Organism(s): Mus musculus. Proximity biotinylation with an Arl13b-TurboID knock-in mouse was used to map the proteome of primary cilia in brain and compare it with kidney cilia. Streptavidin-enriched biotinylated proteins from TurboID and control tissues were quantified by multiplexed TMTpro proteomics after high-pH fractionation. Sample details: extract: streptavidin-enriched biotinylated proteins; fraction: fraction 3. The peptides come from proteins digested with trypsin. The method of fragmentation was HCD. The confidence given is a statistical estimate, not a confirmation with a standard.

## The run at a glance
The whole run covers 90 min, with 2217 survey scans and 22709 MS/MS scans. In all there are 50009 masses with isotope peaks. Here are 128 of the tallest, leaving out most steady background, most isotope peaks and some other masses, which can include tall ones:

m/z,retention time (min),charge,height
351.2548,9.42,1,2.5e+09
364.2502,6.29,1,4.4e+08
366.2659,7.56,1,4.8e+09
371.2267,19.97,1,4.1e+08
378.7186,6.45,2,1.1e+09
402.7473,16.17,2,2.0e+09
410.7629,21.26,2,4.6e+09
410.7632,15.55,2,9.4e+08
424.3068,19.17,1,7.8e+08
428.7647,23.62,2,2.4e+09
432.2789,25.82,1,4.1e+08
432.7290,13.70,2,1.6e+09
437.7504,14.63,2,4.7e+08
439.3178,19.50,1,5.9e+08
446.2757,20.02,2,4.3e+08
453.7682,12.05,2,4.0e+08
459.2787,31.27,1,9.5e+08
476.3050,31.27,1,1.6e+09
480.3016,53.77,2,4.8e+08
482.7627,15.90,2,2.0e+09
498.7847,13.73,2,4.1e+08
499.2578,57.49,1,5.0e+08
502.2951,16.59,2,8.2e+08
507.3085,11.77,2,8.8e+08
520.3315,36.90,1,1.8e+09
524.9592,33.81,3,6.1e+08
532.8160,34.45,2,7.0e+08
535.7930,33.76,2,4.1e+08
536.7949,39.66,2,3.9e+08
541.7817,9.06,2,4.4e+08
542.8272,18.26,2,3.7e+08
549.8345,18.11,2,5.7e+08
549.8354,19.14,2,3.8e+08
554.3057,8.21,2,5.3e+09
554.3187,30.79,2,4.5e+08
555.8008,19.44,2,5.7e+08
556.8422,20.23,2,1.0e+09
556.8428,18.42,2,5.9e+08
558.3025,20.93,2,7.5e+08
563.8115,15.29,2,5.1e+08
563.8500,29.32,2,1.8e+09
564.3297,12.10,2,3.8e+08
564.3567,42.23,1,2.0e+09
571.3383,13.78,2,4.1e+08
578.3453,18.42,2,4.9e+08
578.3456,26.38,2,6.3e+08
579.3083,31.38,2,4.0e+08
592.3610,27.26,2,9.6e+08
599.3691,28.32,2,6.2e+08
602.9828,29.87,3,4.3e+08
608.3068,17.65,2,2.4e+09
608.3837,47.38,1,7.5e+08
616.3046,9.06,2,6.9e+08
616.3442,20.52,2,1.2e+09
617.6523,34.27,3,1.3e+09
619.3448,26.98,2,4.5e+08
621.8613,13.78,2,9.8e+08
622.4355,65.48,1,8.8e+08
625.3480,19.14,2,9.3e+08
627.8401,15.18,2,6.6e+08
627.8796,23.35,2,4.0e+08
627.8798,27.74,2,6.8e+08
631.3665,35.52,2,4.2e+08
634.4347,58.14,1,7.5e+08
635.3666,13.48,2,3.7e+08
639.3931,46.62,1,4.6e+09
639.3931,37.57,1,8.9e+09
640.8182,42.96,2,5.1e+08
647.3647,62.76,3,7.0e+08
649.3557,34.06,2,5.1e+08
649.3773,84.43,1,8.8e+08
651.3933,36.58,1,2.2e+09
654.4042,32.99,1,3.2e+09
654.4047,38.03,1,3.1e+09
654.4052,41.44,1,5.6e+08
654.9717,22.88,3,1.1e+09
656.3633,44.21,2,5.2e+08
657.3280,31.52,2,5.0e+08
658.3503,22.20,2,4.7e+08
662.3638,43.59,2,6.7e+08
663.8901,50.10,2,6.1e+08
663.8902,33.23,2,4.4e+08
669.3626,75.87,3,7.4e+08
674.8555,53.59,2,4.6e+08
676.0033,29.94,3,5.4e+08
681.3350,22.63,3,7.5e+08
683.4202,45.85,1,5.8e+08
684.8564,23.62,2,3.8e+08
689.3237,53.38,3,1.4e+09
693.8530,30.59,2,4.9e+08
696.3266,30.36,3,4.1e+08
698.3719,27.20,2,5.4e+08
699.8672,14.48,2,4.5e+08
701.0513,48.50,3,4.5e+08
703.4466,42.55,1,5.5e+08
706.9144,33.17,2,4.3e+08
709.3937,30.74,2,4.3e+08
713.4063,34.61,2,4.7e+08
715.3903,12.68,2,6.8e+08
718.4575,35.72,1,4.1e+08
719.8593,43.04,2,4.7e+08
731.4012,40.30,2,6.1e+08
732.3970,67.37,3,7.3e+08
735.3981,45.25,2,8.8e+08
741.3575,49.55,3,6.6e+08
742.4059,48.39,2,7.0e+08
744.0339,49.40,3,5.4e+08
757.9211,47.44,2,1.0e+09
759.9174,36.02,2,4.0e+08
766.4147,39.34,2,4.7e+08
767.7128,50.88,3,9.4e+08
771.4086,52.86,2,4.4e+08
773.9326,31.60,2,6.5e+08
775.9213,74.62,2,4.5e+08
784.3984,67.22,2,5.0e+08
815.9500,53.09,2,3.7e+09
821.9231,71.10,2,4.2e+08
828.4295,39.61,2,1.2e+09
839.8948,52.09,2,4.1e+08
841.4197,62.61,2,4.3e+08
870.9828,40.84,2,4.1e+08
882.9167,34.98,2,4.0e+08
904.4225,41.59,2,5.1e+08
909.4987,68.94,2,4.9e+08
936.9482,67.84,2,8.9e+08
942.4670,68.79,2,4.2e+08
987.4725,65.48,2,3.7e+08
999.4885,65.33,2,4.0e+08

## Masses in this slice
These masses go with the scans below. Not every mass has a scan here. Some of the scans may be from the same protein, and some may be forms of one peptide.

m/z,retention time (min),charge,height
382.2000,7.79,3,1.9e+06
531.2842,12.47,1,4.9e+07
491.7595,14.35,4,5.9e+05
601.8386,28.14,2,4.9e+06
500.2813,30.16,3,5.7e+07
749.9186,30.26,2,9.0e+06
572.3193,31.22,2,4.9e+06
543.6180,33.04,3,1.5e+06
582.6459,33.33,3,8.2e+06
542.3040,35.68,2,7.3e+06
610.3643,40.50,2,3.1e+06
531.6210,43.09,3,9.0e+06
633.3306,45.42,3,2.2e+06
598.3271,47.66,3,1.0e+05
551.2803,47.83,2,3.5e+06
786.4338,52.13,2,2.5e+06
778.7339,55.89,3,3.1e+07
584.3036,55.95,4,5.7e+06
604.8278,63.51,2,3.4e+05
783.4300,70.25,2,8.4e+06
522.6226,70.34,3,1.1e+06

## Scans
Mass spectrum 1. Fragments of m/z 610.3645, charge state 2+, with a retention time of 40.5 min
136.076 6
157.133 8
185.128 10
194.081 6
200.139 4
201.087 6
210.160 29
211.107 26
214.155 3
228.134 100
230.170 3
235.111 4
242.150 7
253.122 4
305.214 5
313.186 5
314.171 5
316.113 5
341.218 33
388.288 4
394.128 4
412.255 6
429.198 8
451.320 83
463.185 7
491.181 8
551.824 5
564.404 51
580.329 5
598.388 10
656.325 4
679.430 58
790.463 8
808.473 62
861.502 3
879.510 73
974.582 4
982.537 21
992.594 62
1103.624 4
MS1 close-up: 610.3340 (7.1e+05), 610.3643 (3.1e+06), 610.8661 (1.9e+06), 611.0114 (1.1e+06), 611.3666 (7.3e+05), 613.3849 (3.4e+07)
Interpretation: VQLAEDLK[+304.2071]
Estimated confidence: 0.99
Protein: Dynamin-like GTPase OPA1, mitochondrial (Opa1, P58281)
Peaks accounted for: 157.133 -> int(LA-CO) | 185.128 -> int(LA) | 200.139 -> a2 | 201.087 -> int(AE) | 211.107 -> b2-NH3 | 214.155 -> int(QL-CO) | 228.134 -> b2 | 242.150 -> int(QL) | 305.214 -> cleaved tag | 313.186 -> int(QLA) | 314.171 -> int(LAE) | 316.113 -> int(AED) | 341.218 -> b3 | 412.255 -> b4 | 429.198 -> int(LAED) | 451.320 -> y1 | 551.824 -> y7-H2O 2+ | 564.404 -> y2 | 656.325 -> b6 | 679.430 -> y3 | 790.463 -> y4-H2O | 808.473 -> y4 | 861.502 -> y5-H2O | 879.510 -> y5 | 974.582 -> y6-H2O | 992.594 -> y6 | 1103.624 -> y7-NH3

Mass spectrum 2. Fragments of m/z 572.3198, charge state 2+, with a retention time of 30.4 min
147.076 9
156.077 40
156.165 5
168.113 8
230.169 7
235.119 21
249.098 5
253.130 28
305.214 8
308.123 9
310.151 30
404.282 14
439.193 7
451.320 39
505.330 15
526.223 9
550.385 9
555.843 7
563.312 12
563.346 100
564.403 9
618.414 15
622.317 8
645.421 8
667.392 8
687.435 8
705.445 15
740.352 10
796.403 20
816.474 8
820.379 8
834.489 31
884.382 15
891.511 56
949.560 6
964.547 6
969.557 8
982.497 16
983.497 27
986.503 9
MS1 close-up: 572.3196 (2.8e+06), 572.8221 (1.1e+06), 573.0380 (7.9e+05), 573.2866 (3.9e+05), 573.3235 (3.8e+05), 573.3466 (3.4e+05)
Interpretation: [+304.2071]-VTLSEGPH
Estimated confidence: 0.99
Protein: Dynamin-like GTPase OPA1, mitochondrial (Opa1, P58281)
Peaks accounted for: 156.077 -> y1 | 235.119 -> y2-H2O | 253.130 -> y2 | 305.214 -> cleaved tag | 310.151 -> y3 | 404.282 -> b1 | 439.193 -> y4 | 505.330 -> b2 | 526.223 -> y5 | 563.312 -> parent-H2O 2+ | 618.414 -> b3 | 687.435 -> b4-H2O | 705.445 -> b4 | 740.352 -> y7 | 816.474 -> b5-H2O | 834.489 -> b5 | 891.511 -> b6

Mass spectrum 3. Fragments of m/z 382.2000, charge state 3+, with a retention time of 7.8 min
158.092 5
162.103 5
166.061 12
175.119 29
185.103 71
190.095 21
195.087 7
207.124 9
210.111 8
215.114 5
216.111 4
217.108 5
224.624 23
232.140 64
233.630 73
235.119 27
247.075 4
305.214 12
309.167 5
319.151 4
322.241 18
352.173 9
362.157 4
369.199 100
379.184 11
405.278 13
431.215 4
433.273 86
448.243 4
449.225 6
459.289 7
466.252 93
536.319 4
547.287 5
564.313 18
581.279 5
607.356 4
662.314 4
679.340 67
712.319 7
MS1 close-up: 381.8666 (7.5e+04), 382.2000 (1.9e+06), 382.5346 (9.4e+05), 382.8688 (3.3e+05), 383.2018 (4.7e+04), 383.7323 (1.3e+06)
Interpretation: [+304.2071]-QMDPHGR
Estimated confidence: 0.99
Protein: Dynamin-like GTPase OPA1, mitochondrial (Opa1, P58281)
Peaks accounted for: 158.092 -> y1-NH3 | 175.119 -> y1 | 185.103 -> y3 2+ | 195.087 -> int(HG) | 207.124 -> int(PH-CO) | 215.114 -> y2-NH3 | 232.140 -> y2 | 233.630 -> y4 2+ | 235.119 -> int(PH) | 247.075 -> int(MD) | 305.214 -> cleaved tag | 352.173 -> y3-NH3 | 369.199 -> y3 | 405.278 -> a1 | 433.273 -> b1 | 448.243 -> y4-H2O | 449.225 -> y4-NH3 | 466.252 -> y4 | 536.319 -> a2 | 547.287 -> b2-NH3 | 564.313 -> b2 | 581.279 -> y5 | 662.314 -> b3-NH3 | 679.340 -> b3 | 712.319 -> y6

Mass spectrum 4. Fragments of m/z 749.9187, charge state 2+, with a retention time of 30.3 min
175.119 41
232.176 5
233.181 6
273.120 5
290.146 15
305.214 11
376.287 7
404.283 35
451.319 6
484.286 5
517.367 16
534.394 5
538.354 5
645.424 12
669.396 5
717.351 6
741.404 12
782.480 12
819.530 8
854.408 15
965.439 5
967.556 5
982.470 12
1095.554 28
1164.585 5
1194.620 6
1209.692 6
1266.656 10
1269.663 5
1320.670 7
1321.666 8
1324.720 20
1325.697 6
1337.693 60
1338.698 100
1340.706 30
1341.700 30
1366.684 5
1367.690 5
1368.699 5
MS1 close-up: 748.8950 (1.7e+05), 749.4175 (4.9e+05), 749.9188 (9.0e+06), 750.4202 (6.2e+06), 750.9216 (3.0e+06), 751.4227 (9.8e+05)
Interpretation: [+304.2071]-VIQHNALEDR
Estimated confidence: 0.99
Protein: Dynamin-like GTPase OPA1, mitochondrial (Opa1, P58281)
Peaks accounted for: 175.119 -> y1 | 273.120 -> y2-NH3 | 290.146 -> y2 | 305.214 -> cleaved tag | 376.287 -> a1 | 404.283 -> b1 | 484.286 -> b6 2+ | 517.367 -> b2 | 645.424 -> b3 | 717.351 -> y6 | 741.404 -> parent-NH3 2+ | 782.480 -> b4 | 854.408 -> y7 | 965.439 -> y8-NH3 | 967.556 -> b6 | 982.470 -> y8 | 1095.554 -> y9 | 1209.692 -> b8 | 1324.720 -> b9

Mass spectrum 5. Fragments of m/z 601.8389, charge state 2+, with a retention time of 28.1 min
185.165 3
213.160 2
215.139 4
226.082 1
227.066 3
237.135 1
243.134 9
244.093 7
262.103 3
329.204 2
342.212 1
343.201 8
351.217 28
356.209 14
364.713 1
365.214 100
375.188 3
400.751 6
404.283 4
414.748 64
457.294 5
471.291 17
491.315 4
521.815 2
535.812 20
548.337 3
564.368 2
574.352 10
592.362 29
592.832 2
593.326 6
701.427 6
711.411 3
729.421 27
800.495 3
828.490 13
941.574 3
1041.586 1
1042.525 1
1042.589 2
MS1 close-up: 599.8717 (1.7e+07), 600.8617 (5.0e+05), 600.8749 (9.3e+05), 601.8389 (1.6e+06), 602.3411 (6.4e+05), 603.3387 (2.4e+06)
Interpretation: [+304.2071]-VSTHVIEN
Estimated confidence: 0.99
Protein: Dynamin-like GTPase OPA1, mitochondrial (Opa1, P58281)
Peaks accounted for: 185.165 -> int(VI-CO) | 213.160 -> int(VI) | 215.139 -> int(IE-CO) | 237.135 -> int(HV) | 243.134 -> int(IE) | 244.093 -> y2-H2O | 262.103 -> y2 | 356.209 -> b4-H2O 2+ | 365.214 -> b4 2+ | 375.188 -> y3 | 404.283 -> b1 | 414.748 -> b5 2+ | 471.291 -> b6 2+ | 491.315 -> b2 | 535.812 -> b7 2+ | 564.368 -> a3 | 574.352 -> b3-H2O | 592.362 -> b3 | 592.832 -> parent-H2O 2+ | 593.326 -> parent-NH3 2+ | 701.427 -> a4 | 711.411 -> b4-H2O | 729.421 -> b4 | 800.495 -> a5 | 828.490 -> b5 | 941.574 -> b6

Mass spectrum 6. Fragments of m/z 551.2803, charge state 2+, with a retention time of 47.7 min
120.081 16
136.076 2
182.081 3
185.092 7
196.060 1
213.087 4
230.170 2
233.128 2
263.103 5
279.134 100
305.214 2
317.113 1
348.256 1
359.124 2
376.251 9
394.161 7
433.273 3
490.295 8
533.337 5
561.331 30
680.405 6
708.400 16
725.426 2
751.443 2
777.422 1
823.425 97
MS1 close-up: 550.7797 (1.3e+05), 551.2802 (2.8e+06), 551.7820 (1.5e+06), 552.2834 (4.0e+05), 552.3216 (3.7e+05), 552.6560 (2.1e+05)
Interpretation: [+304.2071]-AGGAFDPY
Estimated confidence: 0.99
Protein: Synaptogyrin-1 (Syngr1, O55100)
Peaks accounted for: 120.081 -> Imm-F | 136.076 -> Imm-Y | 182.081 -> y1 | 185.092 -> int(DP-CO) | 213.087 -> int(DP) | 263.103 -> int(FD) | 279.134 -> y2 | 305.214 -> cleaved tag | 348.256 -> a1 | 376.251 -> b1 | 394.161 -> y3 | 433.273 -> b2 | 490.295 -> b3 | 533.337 -> a4 | 561.331 -> b4 | 680.405 -> a5 | 708.400 -> b5 | 823.425 -> b6

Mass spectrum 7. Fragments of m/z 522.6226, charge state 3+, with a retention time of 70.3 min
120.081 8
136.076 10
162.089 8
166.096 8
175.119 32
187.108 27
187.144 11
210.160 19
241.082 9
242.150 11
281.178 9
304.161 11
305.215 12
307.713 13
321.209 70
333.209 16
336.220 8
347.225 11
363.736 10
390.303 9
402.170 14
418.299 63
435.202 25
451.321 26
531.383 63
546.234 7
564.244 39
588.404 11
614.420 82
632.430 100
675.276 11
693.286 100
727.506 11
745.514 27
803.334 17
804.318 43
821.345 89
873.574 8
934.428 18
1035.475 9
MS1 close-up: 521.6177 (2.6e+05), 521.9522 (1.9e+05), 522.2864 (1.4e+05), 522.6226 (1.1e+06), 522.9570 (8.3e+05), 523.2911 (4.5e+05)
Interpretation: [+304.2071]-IITLQEEMER
Estimated confidence: 0.99
Protein: Protein RUFY3 (Rufy3, Q9D394)
Peaks accounted for: 175.119 -> y1 | 242.150 -> int(LQ) | 304.161 -> y2 | 305.215 -> cleaved tag | 390.303 -> a1 | 402.170 -> y6-H2O 2+ | 418.299 -> b1 | 435.202 -> y3 | 531.383 -> b2 | 546.234 -> y4-H2O | 564.244 -> y4 | 614.420 -> b3-H2O | 632.430 -> b3 | 675.276 -> y5-H2O | 693.286 -> y5 | 727.506 -> b4-H2O | 745.514 -> b4 | 803.334 -> y6-H2O | 804.318 -> y6-NH3 | 821.345 -> y6 | 873.574 -> b5 | 934.428 -> y7 | 1035.475 -> y8

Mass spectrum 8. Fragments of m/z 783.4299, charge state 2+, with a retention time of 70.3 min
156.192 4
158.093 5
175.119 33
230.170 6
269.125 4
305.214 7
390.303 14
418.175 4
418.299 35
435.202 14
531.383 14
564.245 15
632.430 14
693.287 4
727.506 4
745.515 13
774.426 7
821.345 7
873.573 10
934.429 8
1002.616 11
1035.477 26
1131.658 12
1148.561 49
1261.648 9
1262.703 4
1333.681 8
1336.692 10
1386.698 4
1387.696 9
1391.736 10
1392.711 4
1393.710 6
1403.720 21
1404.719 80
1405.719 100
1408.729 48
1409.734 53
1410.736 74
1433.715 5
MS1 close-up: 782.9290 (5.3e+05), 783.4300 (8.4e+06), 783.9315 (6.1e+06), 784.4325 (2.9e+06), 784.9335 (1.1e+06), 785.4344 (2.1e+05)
Same neutral mass as scan 7, in a different charge state and at about the same time. The peaks in common include scan 7's b5, y1, y3, y4, y5, y6, y7 and y8.
Interpretation: [+304.2071]-IITLQEEMER
Estimated confidence: 0.99
Protein: Protein RUFY3 (Rufy3, Q9D394)
Peaks accounted for: 158.093 -> y1-NH3 | 175.119 -> y1 | 305.214 -> cleaved tag | 390.303 -> a1 | 418.175 -> y3-NH3 | 418.299 -> b1 | 435.202 -> y3 | 531.383 -> b2 | 564.245 -> y4 | 632.430 -> b3 | 693.287 -> y5 | 727.506 -> b4-H2O | 745.515 -> b4 | 774.426 -> parent-H2O 2+ | 821.345 -> y6 | 873.573 -> b5 | 934.429 -> y7 | 1002.616 -> b6 | 1035.477 -> y8 | 1131.658 -> b7 | 1148.561 -> y9 | 1262.703 -> b8 | 1391.736 -> b9

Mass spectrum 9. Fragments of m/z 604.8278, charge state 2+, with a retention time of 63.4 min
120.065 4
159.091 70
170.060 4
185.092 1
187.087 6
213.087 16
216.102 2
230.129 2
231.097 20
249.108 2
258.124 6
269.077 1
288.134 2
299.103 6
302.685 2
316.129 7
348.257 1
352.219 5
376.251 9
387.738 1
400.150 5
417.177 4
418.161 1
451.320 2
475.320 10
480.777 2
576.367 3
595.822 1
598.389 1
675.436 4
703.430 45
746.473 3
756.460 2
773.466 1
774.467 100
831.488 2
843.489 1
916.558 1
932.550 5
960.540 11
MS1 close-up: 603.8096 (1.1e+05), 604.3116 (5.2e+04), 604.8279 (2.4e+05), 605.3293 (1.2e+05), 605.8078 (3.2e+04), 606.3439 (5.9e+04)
Interpretation: [+304.2071]-AVEVAWET
Estimated confidence: 0.99
Protein: Dynamin-like GTPase OPA1, mitochondrial (Opa1, P58281)
Peaks accounted for: 120.065 -> y1 | 159.091 -> Imm-W | 230.129 -> int(AW-CO) | 231.097 -> y2-H2O | 249.108 -> y2 | 258.124 -> int(AW) | 288.134 -> int(WE-CO) | 316.129 -> int(WE) | 348.257 -> a1 | 376.251 -> b1 | 417.177 -> y3-H2O | 475.320 -> b2 | 576.367 -> a3 | 595.822 -> parent-H2O 2+ | 675.436 -> a4 | 703.430 -> b4 | 746.473 -> a5 | 756.460 -> b5-H2O | 774.467 -> b5 | 932.550 -> a6 | 960.540 -> b6

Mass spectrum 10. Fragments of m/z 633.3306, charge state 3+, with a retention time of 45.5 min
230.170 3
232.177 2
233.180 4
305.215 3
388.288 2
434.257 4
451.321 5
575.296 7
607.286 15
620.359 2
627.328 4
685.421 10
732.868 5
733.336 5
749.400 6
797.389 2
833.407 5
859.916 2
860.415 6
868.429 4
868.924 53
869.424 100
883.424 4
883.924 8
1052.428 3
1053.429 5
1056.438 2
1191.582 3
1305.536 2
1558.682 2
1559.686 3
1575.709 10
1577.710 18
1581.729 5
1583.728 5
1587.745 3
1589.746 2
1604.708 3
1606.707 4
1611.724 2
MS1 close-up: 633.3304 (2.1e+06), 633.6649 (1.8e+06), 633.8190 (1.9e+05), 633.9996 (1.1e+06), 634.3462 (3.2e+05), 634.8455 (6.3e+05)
Interpretation: [+304.2071]-ESVEQQADSFK[+304.2071], carrying a sodium ion in place of a proton (+21.982 Da) at an undetermined site
Estimated confidence: 0.40
Protein: Dynamin-like GTPase OPA1, mitochondrial (Opa1, P58281), if the peptide is right
Peaks accounted for: 305.215 -> cleaved tag | 434.257 -> b1 | 451.321 -> y1 | 575.296 -> y7 2+ | 620.359 -> b3 | 627.328 -> parent-H2O 3+ | 685.421 -> y3 | 732.868 -> y10 2+ | 749.400 -> b4

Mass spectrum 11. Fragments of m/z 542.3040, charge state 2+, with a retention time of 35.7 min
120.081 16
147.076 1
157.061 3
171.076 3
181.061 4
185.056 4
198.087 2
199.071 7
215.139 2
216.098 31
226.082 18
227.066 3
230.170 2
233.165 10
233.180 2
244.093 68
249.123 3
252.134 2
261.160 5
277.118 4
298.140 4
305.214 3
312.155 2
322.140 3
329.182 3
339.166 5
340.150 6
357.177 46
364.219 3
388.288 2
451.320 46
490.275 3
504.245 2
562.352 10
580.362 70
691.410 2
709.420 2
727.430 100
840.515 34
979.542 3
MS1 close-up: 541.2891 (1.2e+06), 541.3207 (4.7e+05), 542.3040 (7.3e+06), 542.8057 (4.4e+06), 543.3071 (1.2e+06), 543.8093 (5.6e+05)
Interpretation: AGDLFEK[+304.2071]
Estimated confidence: 0.95
Protein: Intraflagellar transport protein 172 homolog (Ift172, Q6VH22)
Peaks accounted for: 120.081 -> Imm-F | 216.098 -> a3 | 226.082 -> b3-H2O | 233.165 -> int(LF-CO) | 244.093 -> b3 | 249.123 -> int(FE-CO) | 261.160 -> int(LF) | 277.118 -> int(FE) | 305.214 -> cleaved tag | 329.182 -> a4 | 339.166 -> b4-H2O | 357.177 -> b4 | 451.320 -> y1 | 504.245 -> b5 | 562.352 -> y2-H2O | 580.362 -> y2 | 709.420 -> y3-H2O | 727.430 -> y3 | 840.515 -> y4

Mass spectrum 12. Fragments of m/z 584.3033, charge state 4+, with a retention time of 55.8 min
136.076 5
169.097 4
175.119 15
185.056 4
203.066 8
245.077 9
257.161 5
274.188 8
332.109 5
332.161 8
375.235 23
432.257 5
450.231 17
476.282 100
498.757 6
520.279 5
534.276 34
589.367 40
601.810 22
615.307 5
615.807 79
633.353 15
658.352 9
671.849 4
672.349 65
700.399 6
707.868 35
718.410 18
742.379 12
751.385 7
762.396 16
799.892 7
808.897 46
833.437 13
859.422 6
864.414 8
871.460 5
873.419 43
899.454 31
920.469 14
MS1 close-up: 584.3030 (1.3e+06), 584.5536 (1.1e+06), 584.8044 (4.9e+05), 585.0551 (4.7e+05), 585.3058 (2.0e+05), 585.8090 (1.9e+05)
Interpretation: [+304.2071]-VNDEHPAYLASDEITTVR
Estimated confidence: 0.99
Protein: Dynamin-like GTPase OPA1, mitochondrial (Opa1, P58281)
Peaks accounted for: 136.076 -> Imm-Y | 169.097 -> int(PA) | 175.119 -> y1 | 185.056 -> int(SD-H2O) | 203.066 -> int(SD) | 245.077 -> int(DE) | 257.161 -> y2-NH3 | 274.188 -> y2 | 332.109 -> int(SDE) | 332.161 -> int(PAY) | 375.235 -> y3 | 450.231 -> b5 2+ | 476.282 -> y4 | 498.757 -> b6 2+ | 534.276 -> b7 2+ | 589.367 -> y5 | 615.807 -> b8 2+ | 633.353 -> b3 | 672.349 -> b9 2+ | 700.399 -> y6-H2O | 707.868 -> b10 2+ | 718.410 -> y6 | 742.379 -> b11-H2O 2+ | 751.385 -> b11 2+ | 762.396 -> b4 | 799.892 -> b12-H2O 2+ | 808.897 -> b12 2+ | 833.437 -> y7 | 864.414 -> b13-H2O 2+ | 871.460 -> a5 | 873.419 -> b13 2+ | 899.454 -> b5 | 920.469 -> y8

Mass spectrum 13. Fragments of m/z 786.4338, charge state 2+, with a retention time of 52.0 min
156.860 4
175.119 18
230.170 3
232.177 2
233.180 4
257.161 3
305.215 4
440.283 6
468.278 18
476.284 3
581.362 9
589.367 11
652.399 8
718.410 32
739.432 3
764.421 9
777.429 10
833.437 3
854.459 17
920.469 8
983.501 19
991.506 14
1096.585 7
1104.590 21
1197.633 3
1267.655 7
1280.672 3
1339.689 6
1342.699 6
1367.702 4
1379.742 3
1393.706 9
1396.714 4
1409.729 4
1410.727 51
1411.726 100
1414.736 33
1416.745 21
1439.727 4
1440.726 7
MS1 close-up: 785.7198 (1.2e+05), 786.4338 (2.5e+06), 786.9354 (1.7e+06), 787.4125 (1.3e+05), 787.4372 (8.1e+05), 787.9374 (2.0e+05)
Against scan 12, this peptide measures about 762.33 Da lighter. Shared peaks include that scan's y1, y4, y5, y6, y7 and y8.
Interpretation: [+304.2071]-YLASDEITTVR
Estimated confidence: 0.99
Protein: Dynamin-like GTPase OPA1, mitochondrial (Opa1, P58281)
Peaks accounted for: 175.119 -> y1 | 257.161 -> y2-NH3 | 305.215 -> cleaved tag | 440.283 -> a1 | 468.278 -> b1 | 476.284 -> y4 | 581.362 -> b2 | 589.367 -> y5 | 652.399 -> b3 | 718.410 -> y6 | 739.432 -> b4 | 777.429 -> parent-H2O 2+ | 833.437 -> y7 | 854.459 -> b5 | 920.469 -> y8 | 983.501 -> b6 | 991.506 -> y9 | 1096.585 -> b7 | 1104.590 -> y10 | 1197.633 -> b8 | 1280.672 -> b9-H2O | 1379.742 -> b10-H2O

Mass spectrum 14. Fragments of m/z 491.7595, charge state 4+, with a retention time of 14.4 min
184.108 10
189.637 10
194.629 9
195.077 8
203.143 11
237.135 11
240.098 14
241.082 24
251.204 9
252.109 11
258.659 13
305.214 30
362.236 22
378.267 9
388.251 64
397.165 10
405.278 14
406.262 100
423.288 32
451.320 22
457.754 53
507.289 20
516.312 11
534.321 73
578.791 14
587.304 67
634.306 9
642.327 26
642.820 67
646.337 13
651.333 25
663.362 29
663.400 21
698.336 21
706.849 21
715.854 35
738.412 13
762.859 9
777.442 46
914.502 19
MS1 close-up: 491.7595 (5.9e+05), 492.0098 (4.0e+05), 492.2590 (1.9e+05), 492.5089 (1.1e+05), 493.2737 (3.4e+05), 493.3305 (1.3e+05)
Interpretation: [+304.2071]-TQEQC[+57.0215]VHNET[-18.0106]K[+304.2071]
Estimated confidence: 0.60
Other candidates: [+304.2071]-TQEQC[+57.0215]VHNE[-18.0106]TK[+304.2071], probability 0.30
These differ only in where the modification sits.
Protein: Dynamin-like GTPase OPA1, mitochondrial (Opa1, P58281)
Peaks accounted for (best match): 237.135 -> int(VH) | 252.109 -> int(HN) | 305.214 -> cleaved tag | 378.267 -> a1 | 397.165 -> int(C[+57.0215]VH) | 406.262 -> b1 | 451.320 -> y1 | 457.754 -> y5 2+ | 507.289 -> y6 2+ | 516.312 -> b2-H2O | 534.321 -> b2 | 578.791 -> y7-NH3 2+ | 587.304 -> y7 2+ | 642.327 -> y8-H2O 2+ | 642.820 -> y8-NH3 2+ | 646.337 -> b3-NH3 | 651.333 -> y8 2+ | 663.362 -> b3 | 663.400 -> y3 | 706.849 -> y9-H2O 2+ | 715.854 -> y9 2+ | 777.442 -> y4 | 914.502 -> y5

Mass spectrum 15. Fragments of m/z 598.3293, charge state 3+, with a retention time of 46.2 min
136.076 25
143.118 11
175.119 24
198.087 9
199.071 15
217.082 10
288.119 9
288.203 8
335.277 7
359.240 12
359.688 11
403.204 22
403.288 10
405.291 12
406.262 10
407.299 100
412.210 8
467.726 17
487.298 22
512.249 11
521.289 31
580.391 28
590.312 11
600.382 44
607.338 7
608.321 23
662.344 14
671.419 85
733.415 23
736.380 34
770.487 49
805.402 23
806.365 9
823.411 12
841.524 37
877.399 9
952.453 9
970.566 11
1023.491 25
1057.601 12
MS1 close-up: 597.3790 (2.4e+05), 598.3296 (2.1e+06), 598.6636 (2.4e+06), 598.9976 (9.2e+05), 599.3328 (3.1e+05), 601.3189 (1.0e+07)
Interpretation: [+304.2071]-TDSQSEAVAIQAIR
Estimated confidence: 0.99
Protein: Arf-GAP with GTPase, ANK repeat and PH domain-containing protein 2 (Agap2, Q3UHD9)
Peaks accounted for: 175.119 -> y1 | 199.071 -> int(SE-H2O) | 217.082 -> int(SE) | 288.119 -> int(SEA) | 288.203 -> y2 | 359.240 -> y3 | 406.262 -> b1 | 487.298 -> y4 | 521.289 -> b2 | 590.312 -> b3-H2O | 600.382 -> y5 | 608.321 -> b3 | 671.419 -> y6 | 736.380 -> b4 | 770.487 -> y7 | 805.402 -> b5-H2O | 823.411 -> b5 | 841.524 -> y8 | 952.453 -> b6 | 970.566 -> y9 | 1023.491 -> b7 | 1057.601 -> y10

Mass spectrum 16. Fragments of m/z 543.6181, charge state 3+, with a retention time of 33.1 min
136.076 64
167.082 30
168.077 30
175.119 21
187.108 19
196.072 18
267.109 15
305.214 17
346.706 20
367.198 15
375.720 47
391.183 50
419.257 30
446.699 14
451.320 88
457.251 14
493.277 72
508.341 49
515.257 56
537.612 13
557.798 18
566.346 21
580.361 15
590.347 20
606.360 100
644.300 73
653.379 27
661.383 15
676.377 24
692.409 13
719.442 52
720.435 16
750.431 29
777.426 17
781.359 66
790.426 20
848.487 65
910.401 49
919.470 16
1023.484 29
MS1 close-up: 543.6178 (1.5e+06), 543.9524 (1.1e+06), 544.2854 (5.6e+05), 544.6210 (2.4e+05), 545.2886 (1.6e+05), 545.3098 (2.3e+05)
Interpretation: [+304.2071]-GMIIEHEGDRPA
Estimated confidence: 0.99
Protein: Sodium/calcium exchanger 1 (Slc8a1, P70414)
Peaks accounted for: 187.108 -> y2 | 267.109 -> int(EH) | 305.214 -> cleaved tag | 391.183 -> y7 2+ | 446.699 -> y8-H2O 2+ | 493.277 -> b2 | 515.257 -> y5 | 537.612 -> parent-H2O 3+ | 557.798 -> b7 2+ | 606.360 -> b3 | 644.300 -> y6 | 719.442 -> b4 | 781.359 -> y7 | 848.487 -> b5 | 910.401 -> y8 | 1023.484 -> y9

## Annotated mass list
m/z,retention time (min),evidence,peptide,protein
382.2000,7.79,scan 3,[+304.2071]-QMDPHGR,Opa1
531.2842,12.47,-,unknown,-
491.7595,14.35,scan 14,[+304.2071]-TQEQC[+57.0215]VHNET[-18.0106]K[+304.2071] (site uncertain),Opa1
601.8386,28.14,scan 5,[+304.2071]-VSTHVIEN,Opa1
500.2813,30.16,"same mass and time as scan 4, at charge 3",[+304.2071]-VIQHNALEDR,Opa1
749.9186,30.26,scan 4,[+304.2071]-VIQHNALEDR,Opa1
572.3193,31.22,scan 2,[+304.2071]-VTLSEGPH,Opa1
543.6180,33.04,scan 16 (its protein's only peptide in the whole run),[+304.2071]-GMIIEHEGDRPA,Slc8a1 (rests on one peptide)
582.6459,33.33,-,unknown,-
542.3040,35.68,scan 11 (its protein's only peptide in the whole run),AGDLFEK[+304.2071],Ift172 (rests on one peptide)
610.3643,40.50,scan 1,VQLAEDLK[+304.2071],Opa1
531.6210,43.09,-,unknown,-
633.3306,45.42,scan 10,[+304.2071]-ESVEQQADSFK[+304.2071] with a sodium ion in place of a proton (+21.982 Da); the site is not settled (only a guess),"Opa1, if the peptide is right"
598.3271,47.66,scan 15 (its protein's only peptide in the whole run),[+304.2071]-TDSQSEAVAIQAIR,Agap2 (rests on one peptide)
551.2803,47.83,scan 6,[+304.2071]-AGGAFDPY,Syngr1
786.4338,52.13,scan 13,[+304.2071]-YLASDEITTVR,Opa1
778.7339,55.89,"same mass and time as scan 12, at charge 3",[+304.2071]-VNDEHPAYLASDEITTVR,Opa1
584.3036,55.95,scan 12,[+304.2071]-VNDEHPAYLASDEITTVR,Opa1
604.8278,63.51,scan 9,[+304.2071]-AVEVAWET,Opa1
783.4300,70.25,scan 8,[+304.2071]-IITLQEEMER,Rufy3
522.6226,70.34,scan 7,[+304.2071]-IITLQEEMER,Rufy3

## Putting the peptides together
- Scans 1, 2, 3, 4, 5, 9, 12, 13 and 14: 9 peptides of Dynamin-like GTPase OPA1, mitochondrial (Opa1, P58281). These scans cover residues 329-336, 454-460, 628-635, 669-676, 724-733, 782-792, 801-818 and 933-940 of its 960 residues. Scan 10 may belong here too.